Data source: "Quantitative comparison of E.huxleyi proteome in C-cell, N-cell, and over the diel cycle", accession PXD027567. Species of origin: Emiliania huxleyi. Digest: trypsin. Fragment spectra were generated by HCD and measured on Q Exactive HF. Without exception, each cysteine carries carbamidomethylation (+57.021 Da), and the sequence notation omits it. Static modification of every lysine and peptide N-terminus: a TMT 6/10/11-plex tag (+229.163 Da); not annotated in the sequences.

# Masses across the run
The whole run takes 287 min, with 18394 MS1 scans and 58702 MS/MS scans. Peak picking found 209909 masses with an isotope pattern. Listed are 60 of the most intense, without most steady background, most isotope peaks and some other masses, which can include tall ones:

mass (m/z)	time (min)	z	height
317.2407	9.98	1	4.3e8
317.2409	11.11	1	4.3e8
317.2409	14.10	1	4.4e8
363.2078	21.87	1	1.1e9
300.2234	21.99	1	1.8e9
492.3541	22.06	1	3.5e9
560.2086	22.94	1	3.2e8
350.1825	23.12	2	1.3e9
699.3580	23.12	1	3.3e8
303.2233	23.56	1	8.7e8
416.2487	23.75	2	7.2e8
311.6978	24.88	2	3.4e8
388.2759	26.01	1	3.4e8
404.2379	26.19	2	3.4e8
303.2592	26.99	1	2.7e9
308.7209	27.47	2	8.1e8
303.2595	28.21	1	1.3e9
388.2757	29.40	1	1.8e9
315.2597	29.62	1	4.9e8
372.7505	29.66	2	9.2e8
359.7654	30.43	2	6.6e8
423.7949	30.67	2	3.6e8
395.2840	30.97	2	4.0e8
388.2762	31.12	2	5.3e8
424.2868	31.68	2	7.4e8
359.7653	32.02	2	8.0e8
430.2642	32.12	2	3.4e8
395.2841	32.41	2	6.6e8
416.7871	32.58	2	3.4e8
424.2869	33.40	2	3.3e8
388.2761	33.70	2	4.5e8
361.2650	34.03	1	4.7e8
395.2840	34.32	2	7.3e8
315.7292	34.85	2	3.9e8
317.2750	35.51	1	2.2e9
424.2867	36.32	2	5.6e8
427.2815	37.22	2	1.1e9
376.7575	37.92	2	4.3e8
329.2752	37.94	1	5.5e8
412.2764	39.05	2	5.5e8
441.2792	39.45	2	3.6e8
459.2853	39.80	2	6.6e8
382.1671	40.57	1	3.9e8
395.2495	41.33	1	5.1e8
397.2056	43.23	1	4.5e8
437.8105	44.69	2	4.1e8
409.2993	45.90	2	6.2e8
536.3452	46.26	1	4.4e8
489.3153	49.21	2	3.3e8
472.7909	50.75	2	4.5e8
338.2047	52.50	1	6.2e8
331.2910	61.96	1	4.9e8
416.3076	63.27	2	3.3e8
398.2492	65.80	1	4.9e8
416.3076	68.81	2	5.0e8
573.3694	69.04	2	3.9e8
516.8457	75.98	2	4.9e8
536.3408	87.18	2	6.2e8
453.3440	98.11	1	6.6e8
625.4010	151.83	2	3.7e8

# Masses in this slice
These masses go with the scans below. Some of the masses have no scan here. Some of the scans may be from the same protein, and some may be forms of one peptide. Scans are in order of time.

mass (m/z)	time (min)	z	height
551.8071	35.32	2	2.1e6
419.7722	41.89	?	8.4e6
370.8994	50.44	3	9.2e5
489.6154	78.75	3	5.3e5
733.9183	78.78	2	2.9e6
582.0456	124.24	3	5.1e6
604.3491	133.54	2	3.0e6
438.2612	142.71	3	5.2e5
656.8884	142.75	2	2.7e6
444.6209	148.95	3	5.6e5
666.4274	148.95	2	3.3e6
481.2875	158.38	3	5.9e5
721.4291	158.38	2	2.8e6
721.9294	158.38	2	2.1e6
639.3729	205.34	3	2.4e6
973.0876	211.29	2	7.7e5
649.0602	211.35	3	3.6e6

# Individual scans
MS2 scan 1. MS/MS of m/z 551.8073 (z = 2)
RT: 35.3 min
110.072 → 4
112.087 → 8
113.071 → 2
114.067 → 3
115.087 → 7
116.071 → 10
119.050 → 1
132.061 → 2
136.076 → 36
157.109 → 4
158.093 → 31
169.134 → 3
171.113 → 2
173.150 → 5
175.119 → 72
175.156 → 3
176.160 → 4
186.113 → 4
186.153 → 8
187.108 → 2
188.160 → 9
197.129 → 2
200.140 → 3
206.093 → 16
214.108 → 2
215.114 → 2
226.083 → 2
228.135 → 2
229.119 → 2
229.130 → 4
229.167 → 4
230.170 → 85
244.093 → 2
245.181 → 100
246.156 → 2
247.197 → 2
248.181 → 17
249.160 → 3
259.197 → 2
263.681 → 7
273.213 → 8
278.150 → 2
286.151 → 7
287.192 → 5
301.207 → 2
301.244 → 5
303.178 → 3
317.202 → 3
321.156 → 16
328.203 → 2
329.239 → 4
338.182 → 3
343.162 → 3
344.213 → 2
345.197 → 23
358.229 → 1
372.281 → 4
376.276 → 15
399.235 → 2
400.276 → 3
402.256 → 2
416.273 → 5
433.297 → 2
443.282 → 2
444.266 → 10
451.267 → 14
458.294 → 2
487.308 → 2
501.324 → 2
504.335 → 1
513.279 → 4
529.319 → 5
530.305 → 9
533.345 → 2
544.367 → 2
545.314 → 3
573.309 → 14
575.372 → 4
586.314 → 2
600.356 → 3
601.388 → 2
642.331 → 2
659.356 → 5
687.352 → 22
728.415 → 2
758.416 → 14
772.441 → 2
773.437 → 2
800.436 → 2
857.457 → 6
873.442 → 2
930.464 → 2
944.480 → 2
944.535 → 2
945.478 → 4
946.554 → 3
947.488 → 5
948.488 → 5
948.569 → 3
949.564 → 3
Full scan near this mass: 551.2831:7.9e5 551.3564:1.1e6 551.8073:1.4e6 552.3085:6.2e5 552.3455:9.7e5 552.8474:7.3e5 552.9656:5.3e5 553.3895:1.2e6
Labelled peaks: 112.087 is imm(R-NH3) | 157.109 is y1-H2O | 158.093 is y1-NH3 | 175.119 is y1 | 229.130 is y2-NH3 | 230.170 is intact tag | 246.156 is y2 | 286.151 is y3-NH3 | 303.178 is y3 | 317.202 is a1 | 343.162 is int(VEN) | 345.197 is b1 | 399.235 is y4-NH3 | 416.273 is a2 | 444.266 is b2 | 513.279 is y5-NH3 | 530.305 is y5 | 545.314 is a3 | 573.309 is b3 | 659.356 is a4 | 687.352 is b4 | 758.416 is y7 | 772.441 is a5 | 800.436 is b5 | 857.457 is b6
Suggested sequence: DVENIGAR
Match confidence: 99%
Next best: -

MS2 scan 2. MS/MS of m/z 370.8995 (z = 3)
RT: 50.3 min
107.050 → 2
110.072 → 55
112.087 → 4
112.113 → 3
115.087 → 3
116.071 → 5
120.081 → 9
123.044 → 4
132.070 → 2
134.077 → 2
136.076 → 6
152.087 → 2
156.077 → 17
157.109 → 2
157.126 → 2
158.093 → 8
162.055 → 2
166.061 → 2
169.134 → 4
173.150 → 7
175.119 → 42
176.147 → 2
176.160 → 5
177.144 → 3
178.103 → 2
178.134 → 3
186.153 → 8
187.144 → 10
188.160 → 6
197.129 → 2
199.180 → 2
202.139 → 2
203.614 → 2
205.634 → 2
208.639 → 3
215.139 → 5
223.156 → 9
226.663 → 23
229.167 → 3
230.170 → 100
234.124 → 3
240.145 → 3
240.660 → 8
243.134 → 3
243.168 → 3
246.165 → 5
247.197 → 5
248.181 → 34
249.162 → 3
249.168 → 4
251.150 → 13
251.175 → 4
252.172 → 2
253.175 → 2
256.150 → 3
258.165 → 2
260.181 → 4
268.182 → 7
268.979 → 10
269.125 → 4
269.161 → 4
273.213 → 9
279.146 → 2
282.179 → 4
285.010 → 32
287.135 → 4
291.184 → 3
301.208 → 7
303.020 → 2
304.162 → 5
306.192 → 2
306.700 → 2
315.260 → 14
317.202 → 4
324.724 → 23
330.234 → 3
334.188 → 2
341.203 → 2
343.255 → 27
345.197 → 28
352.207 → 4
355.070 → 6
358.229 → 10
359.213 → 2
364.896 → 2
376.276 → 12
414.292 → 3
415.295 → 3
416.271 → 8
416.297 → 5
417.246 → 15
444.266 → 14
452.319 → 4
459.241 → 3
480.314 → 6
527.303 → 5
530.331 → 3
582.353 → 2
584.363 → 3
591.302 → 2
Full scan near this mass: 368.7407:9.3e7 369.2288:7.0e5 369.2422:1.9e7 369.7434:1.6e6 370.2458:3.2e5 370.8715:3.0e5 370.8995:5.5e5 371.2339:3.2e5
Labelled peaks: 110.072 is imm(H) | 112.087 is imm(R-NH3) | 157.109 is y1-H2O | 158.093 is y1-NH3 | 175.119 is y1 | 230.170 is intact tag | 240.660 is b2(2+) | 282.179 is b3-H2O(2+) | 287.135 is y2-NH3 | 291.184 is b3(2+) | 304.162 is y2 | 315.260 is a1 | 343.255 is b1 | 364.896 is precursor-H2O(3+) | 417.246 is y3 | 452.319 is a2 | 480.314 is b2 | 530.331 is y4
Suggested sequence: LHTIIER
Match confidence: 95%
Next best: -

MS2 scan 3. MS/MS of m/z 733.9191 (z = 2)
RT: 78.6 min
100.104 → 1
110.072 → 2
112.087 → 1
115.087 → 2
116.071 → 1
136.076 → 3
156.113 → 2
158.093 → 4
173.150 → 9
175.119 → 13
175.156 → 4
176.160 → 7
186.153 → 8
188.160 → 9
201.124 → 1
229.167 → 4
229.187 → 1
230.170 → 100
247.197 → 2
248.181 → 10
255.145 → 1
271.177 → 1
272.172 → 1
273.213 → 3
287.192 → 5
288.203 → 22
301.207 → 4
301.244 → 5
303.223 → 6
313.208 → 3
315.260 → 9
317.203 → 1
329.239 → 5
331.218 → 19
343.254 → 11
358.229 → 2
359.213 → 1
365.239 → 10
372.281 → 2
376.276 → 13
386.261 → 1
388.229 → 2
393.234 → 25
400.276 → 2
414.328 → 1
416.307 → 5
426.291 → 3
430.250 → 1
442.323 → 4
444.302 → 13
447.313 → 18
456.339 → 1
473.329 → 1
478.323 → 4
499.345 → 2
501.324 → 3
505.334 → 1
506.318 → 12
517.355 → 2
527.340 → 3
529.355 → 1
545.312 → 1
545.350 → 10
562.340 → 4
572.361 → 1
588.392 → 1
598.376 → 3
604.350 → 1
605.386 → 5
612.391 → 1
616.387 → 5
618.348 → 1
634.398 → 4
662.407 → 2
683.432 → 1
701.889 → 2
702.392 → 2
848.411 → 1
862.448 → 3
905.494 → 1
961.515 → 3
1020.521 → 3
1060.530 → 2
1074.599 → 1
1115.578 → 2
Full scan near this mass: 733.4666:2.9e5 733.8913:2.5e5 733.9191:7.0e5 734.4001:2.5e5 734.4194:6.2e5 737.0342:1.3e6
Labelled peaks: 136.076 is imm(Y) | 230.170 is intact tag | 365.239 is a1 | 376.276 is y1 | 393.234 is b1 | 447.313 is y2 | 478.323 is a2 | 506.318 is b2 | 545.312 is y3-NH3 | 562.340 is y3 | 605.386 is b3 | 662.407 is b4 | 862.448 is y6 | 905.494 is b6 | 961.515 is y7 | 1020.521 is b7 | 1074.599 is y8
Suggested sequence: YIVGQDDAK
Match confidence: 99%
Next best: -

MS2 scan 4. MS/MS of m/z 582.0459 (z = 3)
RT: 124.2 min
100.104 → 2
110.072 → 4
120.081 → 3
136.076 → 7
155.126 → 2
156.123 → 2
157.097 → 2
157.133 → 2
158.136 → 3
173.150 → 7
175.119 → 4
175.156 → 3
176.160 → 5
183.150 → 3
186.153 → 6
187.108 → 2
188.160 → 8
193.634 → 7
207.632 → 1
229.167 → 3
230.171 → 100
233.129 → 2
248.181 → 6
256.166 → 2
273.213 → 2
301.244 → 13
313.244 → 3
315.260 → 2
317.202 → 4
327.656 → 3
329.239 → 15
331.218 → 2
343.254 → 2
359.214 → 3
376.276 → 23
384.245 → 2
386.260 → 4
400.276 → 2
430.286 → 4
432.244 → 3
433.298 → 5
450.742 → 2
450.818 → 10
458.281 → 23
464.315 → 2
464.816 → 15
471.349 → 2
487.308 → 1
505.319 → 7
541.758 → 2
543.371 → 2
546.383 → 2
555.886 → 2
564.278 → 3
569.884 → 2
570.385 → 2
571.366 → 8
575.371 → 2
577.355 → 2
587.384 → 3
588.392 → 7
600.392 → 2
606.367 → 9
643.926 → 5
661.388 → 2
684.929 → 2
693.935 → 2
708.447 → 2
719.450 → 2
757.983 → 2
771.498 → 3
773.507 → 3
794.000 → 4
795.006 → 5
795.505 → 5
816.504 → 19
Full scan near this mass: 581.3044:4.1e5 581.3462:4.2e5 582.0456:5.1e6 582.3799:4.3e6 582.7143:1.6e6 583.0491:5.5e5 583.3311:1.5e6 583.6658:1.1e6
Labelled peaks: 230.171 is intact tag | 301.244 is a1 | 329.239 is b1 | 376.276 is y1 | 430.286 is a2 | 458.281 is b2 | 464.816 is b4(2+) | 487.308 is y2-H2O | 505.319 is y2 | 543.371 is a3 | 569.884 is b6(2+) | 570.385 is b6(2+) M+1 | 571.366 is b3 | 587.384 is y6(2+) | 600.392 is int(ELK) | 606.367 is y3 | 643.926 is y7(2+) | 684.929 is b8(2+) | 708.447 is y8(2+) | 719.450 is y4 | 816.504 is y5
Suggested sequence: VELKPLTEK
Match confidence: 99%
Next best: -

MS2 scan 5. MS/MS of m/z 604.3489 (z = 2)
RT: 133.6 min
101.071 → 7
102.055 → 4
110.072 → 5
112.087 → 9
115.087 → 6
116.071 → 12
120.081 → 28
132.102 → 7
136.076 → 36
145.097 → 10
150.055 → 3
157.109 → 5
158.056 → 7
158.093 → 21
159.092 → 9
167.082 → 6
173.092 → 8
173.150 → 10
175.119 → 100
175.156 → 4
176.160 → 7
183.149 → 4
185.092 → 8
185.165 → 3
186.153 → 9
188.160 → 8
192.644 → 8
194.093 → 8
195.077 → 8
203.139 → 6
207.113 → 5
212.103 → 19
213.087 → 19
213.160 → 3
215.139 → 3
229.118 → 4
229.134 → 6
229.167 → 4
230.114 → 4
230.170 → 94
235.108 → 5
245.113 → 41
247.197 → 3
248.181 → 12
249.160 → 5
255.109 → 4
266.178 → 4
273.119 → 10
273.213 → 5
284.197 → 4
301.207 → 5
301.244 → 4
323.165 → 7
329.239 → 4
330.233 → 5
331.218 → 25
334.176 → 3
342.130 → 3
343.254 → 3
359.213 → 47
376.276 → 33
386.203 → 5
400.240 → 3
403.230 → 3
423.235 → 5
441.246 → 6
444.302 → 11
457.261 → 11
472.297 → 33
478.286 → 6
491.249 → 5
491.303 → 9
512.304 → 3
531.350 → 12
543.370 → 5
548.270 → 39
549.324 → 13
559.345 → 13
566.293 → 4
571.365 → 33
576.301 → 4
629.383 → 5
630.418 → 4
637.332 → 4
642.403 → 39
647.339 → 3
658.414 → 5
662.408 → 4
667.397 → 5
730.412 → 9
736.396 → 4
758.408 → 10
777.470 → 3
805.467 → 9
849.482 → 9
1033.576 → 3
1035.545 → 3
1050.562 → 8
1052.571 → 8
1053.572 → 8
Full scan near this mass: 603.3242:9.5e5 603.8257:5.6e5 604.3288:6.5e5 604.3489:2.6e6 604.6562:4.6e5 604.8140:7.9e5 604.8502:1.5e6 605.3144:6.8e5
Labelled peaks: 102.055 is imm(E) | 112.087 is imm(R-NH3) | 136.076 is imm(Y) | 157.109 is y1-H2O | 158.093 is y1-NH3 | 175.119 is y1 | 230.170 is intact tag | 273.119 is y2-NH3 | 284.197 is int(IVA) | 331.218 is a1 | 334.176 is int(VAY) | 359.213 is b1 | 386.203 is y3-NH3 | 403.230 is y3 | 444.302 is a2 | 472.297 is b2 | 543.370 is a3 | 566.293 is y4 | 571.365 is b3 | 637.332 is y5 | 642.403 is b4 | 736.396 is y6 | 777.470 is a5 | 805.467 is b5 | 849.482 is y7 | 1033.576 is b7
Suggested sequence: EIVAYLDR
Match confidence: 99%
Next best: -

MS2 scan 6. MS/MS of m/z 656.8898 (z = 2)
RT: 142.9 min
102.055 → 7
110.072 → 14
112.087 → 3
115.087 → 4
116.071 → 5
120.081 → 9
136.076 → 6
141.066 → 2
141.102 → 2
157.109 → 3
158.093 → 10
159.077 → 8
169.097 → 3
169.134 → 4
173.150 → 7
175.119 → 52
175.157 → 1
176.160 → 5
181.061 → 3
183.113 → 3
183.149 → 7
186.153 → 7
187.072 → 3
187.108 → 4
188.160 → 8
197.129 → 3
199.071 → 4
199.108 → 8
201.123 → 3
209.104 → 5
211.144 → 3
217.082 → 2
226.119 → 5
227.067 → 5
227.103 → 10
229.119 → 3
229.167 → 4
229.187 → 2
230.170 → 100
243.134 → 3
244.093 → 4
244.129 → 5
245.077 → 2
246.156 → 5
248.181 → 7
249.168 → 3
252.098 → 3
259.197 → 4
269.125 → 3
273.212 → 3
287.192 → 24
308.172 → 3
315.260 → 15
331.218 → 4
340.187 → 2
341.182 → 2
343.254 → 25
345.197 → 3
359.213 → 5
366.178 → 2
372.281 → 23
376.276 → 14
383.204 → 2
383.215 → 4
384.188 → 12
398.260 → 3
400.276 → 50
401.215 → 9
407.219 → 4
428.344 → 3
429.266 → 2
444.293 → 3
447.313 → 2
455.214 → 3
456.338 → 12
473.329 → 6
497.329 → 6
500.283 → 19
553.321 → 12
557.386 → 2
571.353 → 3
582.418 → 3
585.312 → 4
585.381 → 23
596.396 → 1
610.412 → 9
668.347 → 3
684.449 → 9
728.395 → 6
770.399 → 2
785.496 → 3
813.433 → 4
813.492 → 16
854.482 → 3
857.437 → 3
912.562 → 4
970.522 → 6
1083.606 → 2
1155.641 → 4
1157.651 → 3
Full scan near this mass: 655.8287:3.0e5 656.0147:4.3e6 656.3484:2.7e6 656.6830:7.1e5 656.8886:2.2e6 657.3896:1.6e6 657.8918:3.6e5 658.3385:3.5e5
Labelled peaks: 102.055 is imm(E) | 112.087 is imm(R-NH3) | 157.109 is y1-H2O | 158.093 is y1-NH3 | 175.119 is y1 | 230.170 is intact tag | 315.260 is a1 | 343.254 is b1 | 383.204 is y3-H2O | 384.188 is y3-NH3 | 401.215 is y3 | 428.344 is a2 | 455.214 is int(EVPE) | 456.338 is b2 | 500.283 is y4 | 557.386 is a3 | 585.381 is b3 | 684.449 is b4 | 728.395 is y6 | 785.496 is a5 | 813.492 is b5 | 857.437 is y7 | 912.562 is b6 | 970.522 is y8
Suggested sequence: LIEVEVPER
Match confidence: 99%
Next best: -

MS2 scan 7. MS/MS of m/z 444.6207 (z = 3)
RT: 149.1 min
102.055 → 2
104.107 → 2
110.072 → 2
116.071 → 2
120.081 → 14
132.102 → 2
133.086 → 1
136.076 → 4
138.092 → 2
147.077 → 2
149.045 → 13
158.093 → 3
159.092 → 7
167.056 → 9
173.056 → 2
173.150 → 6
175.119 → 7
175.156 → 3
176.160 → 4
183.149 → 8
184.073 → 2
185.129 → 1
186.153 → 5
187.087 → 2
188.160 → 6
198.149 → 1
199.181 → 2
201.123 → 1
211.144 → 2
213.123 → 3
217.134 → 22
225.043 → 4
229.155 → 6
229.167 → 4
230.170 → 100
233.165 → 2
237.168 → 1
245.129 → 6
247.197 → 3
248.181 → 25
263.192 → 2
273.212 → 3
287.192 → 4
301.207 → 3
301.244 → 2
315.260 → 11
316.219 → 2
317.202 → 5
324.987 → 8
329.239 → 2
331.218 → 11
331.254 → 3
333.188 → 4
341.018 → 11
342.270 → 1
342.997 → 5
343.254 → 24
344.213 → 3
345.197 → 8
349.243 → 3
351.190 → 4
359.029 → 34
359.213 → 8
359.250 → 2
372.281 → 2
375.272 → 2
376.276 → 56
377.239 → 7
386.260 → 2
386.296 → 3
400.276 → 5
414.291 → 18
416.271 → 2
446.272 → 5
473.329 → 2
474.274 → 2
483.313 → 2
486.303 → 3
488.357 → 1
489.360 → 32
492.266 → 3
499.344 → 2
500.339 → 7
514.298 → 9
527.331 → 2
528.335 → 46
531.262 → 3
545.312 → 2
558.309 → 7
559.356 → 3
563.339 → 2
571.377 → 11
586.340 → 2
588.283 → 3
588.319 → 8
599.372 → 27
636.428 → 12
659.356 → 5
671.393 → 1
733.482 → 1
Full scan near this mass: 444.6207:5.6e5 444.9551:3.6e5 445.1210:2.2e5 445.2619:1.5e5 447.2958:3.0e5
Labelled peaks: 120.081 is imm(F) | 230.170 is intact tag | 315.260 is a1 | 343.254 is b1 | 359.250 is y1-NH3 | 376.276 is y1 | 386.296 is a2 | 414.291 is b2 | 489.360 is y2 | 500.339 is a3 | 528.335 is b3 | 571.377 is a4 | 599.372 is b4 | 636.428 is y3 | 733.482 is y4
Suggested sequence: LANAPFIK
Match confidence: 99%
Next best: -

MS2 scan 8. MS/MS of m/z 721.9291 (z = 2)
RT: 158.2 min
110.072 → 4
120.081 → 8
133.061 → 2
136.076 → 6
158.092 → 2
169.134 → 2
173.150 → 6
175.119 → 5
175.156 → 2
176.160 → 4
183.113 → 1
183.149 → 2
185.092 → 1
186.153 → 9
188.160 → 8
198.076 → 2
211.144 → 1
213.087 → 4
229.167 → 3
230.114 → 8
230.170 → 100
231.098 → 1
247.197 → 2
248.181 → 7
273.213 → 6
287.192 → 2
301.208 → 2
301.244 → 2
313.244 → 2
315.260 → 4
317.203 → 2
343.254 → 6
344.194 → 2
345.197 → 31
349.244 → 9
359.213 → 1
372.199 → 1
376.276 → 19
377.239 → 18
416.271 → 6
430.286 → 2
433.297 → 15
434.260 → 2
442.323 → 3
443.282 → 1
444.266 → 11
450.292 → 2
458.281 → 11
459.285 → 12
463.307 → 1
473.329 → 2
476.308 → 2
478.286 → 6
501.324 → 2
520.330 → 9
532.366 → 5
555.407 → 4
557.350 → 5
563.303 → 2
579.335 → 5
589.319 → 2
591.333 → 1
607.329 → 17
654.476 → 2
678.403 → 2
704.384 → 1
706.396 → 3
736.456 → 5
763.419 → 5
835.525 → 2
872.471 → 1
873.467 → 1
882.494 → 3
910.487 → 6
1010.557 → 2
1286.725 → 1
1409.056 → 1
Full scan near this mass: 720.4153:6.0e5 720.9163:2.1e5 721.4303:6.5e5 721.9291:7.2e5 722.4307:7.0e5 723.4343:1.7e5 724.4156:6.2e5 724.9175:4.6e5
Labelled peaks: 120.081 is imm(F) | 230.170 is intact tag | 349.244 is a1 | 376.276 is y1 | 377.239 is b1 | 416.271 is y2-NH3 | 433.297 is y2 | 450.292 is a2 | 478.286 is b2 | 532.366 is y3 | 579.335 is a3 | 589.319 is b3-H2O | 607.329 is b3 | 678.403 is a4 | 706.396 is b4 | 736.456 is y5 | 763.419 is b5 | 835.525 is y6 | 882.494 is a6 | 910.487 is b6
Suggested sequence: FTEVGFVGK picked at isotope +1
Match confidence: 99%
Next best: -

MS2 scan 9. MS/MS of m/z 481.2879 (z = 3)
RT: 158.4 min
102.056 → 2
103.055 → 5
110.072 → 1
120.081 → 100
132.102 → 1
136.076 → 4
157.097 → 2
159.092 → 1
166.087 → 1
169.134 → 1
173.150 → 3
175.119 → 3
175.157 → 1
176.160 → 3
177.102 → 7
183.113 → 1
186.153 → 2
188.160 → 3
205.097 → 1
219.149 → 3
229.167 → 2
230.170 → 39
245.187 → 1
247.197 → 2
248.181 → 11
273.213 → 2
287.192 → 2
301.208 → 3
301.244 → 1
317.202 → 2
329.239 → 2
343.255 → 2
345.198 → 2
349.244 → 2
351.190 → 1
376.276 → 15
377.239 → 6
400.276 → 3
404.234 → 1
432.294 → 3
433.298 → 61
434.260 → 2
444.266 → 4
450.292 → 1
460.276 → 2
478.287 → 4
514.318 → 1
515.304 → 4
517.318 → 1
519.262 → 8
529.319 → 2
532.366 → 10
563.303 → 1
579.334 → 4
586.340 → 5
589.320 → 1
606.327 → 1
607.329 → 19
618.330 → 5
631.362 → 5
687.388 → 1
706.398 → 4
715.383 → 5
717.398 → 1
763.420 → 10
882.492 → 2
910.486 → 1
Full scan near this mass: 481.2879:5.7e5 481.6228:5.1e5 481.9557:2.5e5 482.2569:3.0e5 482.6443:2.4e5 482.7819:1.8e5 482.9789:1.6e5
Labelled peaks: 102.056 is imm(E) | 120.081 is imm(F) | 157.097 is int(VG) | 177.102 is int(GF-CO) | 205.097 is int(GF) | 230.170 is intact tag | 349.244 is a1 | 376.276 is y1 | 377.239 is b1 | 433.298 is y2 | 450.292 is a2 | 460.276 is b2-H2O | 478.287 is b2 | 532.366 is y3 | 579.334 is a3 | 589.320 is b3-H2O | 607.329 is b3 | 706.398 is b4 | 763.420 is b5 | 882.492 is a6 | 910.486 is b6
Suggested sequence: FTEVGFVGK
Match confidence: 99%
Next best: -

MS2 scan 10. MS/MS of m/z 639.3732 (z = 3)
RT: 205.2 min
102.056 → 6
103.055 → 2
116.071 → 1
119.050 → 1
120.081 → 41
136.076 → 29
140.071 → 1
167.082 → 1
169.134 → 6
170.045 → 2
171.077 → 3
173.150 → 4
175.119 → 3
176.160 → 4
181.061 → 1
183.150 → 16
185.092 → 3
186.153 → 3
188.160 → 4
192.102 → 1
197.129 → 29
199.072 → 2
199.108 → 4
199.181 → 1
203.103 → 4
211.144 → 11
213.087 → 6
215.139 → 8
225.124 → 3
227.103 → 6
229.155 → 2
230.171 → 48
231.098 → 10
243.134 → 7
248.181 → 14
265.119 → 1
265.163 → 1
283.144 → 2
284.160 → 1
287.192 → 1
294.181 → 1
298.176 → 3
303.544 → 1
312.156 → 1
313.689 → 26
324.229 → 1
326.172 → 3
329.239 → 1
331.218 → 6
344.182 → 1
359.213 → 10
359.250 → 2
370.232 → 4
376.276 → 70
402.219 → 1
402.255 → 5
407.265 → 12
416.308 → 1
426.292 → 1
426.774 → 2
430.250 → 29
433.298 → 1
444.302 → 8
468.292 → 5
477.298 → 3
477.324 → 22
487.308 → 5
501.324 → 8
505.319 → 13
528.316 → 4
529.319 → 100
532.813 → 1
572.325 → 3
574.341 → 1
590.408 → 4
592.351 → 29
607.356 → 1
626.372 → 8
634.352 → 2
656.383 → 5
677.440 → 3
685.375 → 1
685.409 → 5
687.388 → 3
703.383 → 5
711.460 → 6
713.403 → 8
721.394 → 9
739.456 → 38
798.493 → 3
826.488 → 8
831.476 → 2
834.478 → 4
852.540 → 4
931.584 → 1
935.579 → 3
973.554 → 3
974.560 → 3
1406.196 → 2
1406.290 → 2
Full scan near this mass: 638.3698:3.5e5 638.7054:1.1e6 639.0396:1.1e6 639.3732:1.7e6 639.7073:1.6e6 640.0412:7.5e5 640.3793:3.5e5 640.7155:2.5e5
Labelled peaks: 102.056 is imm(E) | 169.134 is int(VP-CO) | 183.150 is int(PI-CO) | 197.129 is int(VP) | 203.103 is int(TE-CO) | 211.144 is int(PI) | 213.087 is int(TE-H2O) | 215.139 is int(LT) | 225.124 is int(EL-H2O) | 230.171 is intact tag | 231.098 is int(TE) | 243.134 is int(EL) | 324.229 is int(PIL) | 326.172 is int(LTE-H2O) | 331.218 is a1 | 344.182 is int(LTE) | 359.213 is b1 | 359.250 is y1-NH3 | 376.276 is y1 | 402.255 is a2 | 430.250 is b2 | 487.308 is y2-H2O | 501.324 is a3 | 505.319 is y2 | 529.319 is b3 | 574.341 is y3-H2O | 592.351 is y3 | 626.372 is b4 | 703.383 is y4-H2O | 711.460 is a5 | 721.394 is y4 | 739.456 is b5 | 834.478 is y5 | 852.540 is b6 | 935.579 is b7-H2O
Suggested sequence: EAVPILTELESEK
Match confidence: 99%
Next best: -

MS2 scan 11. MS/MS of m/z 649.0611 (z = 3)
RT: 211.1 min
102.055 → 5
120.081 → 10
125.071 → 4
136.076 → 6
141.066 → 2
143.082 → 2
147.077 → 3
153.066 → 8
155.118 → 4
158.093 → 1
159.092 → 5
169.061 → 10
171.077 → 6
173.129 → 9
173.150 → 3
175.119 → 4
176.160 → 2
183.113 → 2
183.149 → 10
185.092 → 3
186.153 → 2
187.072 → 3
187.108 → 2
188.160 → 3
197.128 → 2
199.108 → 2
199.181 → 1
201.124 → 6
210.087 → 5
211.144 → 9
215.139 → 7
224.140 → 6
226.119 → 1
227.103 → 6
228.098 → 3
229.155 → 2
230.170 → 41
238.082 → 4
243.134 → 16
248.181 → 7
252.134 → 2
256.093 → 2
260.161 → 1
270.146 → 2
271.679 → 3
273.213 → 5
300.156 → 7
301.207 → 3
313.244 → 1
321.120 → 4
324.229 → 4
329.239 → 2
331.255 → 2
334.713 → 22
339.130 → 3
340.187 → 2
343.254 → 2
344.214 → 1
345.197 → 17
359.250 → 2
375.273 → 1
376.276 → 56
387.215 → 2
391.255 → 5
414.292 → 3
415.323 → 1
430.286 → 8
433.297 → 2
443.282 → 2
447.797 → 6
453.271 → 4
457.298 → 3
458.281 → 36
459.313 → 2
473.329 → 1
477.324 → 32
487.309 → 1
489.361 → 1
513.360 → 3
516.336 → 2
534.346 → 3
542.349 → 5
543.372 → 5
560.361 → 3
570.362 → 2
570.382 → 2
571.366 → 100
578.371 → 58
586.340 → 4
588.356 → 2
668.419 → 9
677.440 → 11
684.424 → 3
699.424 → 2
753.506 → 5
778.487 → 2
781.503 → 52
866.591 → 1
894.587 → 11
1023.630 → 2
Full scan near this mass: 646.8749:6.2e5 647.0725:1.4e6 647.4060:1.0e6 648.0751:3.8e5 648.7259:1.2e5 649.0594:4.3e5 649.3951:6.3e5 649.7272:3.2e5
Labelled peaks: 102.055 is imm(E) | 169.061 is int(EG-H2O) | 173.129 is int(TV-CO) | 183.113 is int(TV-H2O) | 183.149 is int(LP-CO) | 187.072 is int(EG) | 201.124 is int(TV) | 211.144 is int(LP) | 215.139 is int(LE-CO) | 230.170 is intact tag | 243.134 is int(LE) | 300.156 is int(LEG) | 324.229 is int(LLP) | 345.197 is b1 | 359.250 is y1-NH3 | 376.276 is y1 | 430.286 is a2 | 453.271 is int(PLLE) | 458.281 is b2 | 459.313 is y2-H2O | 477.324 is y2 | 543.372 is a3 | 560.361 is y3-H2O | 571.366 is b3 | 578.371 is y3 | 668.419 is b4 | 677.440 is y4 | 753.506 is a5 | 778.487 is y5 | 781.503 is b5 | 866.591 is a6 | 894.587 is b6 | 1023.630 is b7
Suggested sequence: DLLPLLEGSTVTTK
Match confidence: 99%
Next best: -

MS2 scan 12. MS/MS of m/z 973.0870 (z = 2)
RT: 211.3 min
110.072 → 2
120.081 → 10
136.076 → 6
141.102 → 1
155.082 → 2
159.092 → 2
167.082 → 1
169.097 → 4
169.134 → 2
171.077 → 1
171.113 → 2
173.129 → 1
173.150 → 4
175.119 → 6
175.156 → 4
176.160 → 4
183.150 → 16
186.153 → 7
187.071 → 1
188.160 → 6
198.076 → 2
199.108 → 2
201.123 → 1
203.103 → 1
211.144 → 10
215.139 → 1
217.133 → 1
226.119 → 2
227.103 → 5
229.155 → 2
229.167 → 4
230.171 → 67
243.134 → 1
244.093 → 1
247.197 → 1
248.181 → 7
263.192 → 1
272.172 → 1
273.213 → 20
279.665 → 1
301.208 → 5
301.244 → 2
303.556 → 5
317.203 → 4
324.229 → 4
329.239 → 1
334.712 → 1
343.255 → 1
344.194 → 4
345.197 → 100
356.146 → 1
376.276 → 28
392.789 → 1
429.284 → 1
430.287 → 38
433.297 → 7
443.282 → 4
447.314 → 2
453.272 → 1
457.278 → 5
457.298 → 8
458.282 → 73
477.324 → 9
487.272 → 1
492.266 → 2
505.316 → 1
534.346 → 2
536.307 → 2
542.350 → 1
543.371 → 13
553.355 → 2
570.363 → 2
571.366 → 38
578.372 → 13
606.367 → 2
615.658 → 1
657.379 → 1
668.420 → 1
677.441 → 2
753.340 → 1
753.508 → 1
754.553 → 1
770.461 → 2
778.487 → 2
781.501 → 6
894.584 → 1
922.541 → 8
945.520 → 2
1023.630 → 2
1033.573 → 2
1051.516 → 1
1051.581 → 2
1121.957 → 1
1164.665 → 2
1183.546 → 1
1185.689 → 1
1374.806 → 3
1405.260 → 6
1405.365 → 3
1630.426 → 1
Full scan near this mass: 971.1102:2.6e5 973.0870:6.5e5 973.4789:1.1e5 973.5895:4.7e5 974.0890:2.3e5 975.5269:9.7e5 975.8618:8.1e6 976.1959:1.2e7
Same neutral mass as scan 11, in a different charge state and at about the same time. Recurring here: that scan's b5, b6, b7, y1, y2, y3, y4 and y5.
Labelled peaks: 173.129 is int(TV-CO) | 183.150 is int(LP-CO) | 187.071 is int(EG) | 201.123 is int(TV) | 203.103 is int(TT) | 211.144 is int(LP) | 215.139 is int(LE-CO) | 230.171 is intact tag | 243.134 is int(LE) | 317.203 is a1 | 324.229 is int(LLP) | 345.197 is b1 | 376.276 is y1 | 430.287 is a2 | 453.272 is int(PLLE) | 458.282 is b2 | 477.324 is y2 | 543.371 is a3 | 553.355 is b3-H2O | 571.366 is b3 | 578.372 is y3 | 668.420 is b4 | 677.441 is y4 | 753.508 is a5 | 778.487 is y5 | 781.501 is b5 | 894.584 is b6 | 922.541 is y7 | 1023.630 is b7 | 1033.573 is y8-H2O | 1051.581 is y8 | 1164.665 is y9 | 1374.806 is y11
Suggested sequence: DLLPLLEGSTVTTK
Match confidence: 99%
Next best: -

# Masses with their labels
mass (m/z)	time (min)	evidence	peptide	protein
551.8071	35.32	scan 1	DVENIGAR	Uncharacterized protein (R1D9F1)
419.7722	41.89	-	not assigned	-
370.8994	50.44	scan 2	LHTIIER	Uncharacterized protein (R1D9F1)
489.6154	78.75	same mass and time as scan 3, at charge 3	YIVGQDDAK	Uncharacterized protein (R1D9F1)
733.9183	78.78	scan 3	YIVGQDDAK	Uncharacterized protein (R1D9F1)
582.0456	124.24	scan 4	VELKPLTEK	Uncharacterized protein (R1D9F1)
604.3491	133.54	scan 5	EIVAYLDR	Uncharacterized protein (R1D9F1)
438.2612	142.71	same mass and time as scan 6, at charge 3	LIEVEVPER	Uncharacterized protein (R1D9F1)
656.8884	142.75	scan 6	LIEVEVPER	Uncharacterized protein (R1D9F1)
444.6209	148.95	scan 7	LANAPFIK	Uncharacterized protein (R1D9F1)
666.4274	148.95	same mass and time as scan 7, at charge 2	LANAPFIK	Uncharacterized protein (R1D9F1)
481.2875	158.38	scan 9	FTEVGFVGK	Uncharacterized protein (R1D9F1)
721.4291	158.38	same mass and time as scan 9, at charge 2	FTEVGFVGK	Uncharacterized protein (R1D9F1)
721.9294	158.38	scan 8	FTEVGFVGK picked at isotope +1	Uncharacterized protein (R1D9F1)
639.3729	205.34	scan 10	EAVPILTELESEK	Uncharacterized protein (R1D9F1)
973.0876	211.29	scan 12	DLLPLLEGSTVTTK	Uncharacterized protein (R1D9F1)
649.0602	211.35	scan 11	DLLPLLEGSTVTTK	Uncharacterized protein (R1D9F1)

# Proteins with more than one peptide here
- Scans 1, 2, 3, 4, 5, 6, 7, 8, 9, 10, 11 and 12: 10 peptides of Uncharacterized protein (EMIHUDRAFT_456273, R1D9F1). These scans cover residues 87-103, 152-159, 165-173, 240-248, 290-302, 351-364, 401-409, 457-464 and 466-472 of its 514 residues.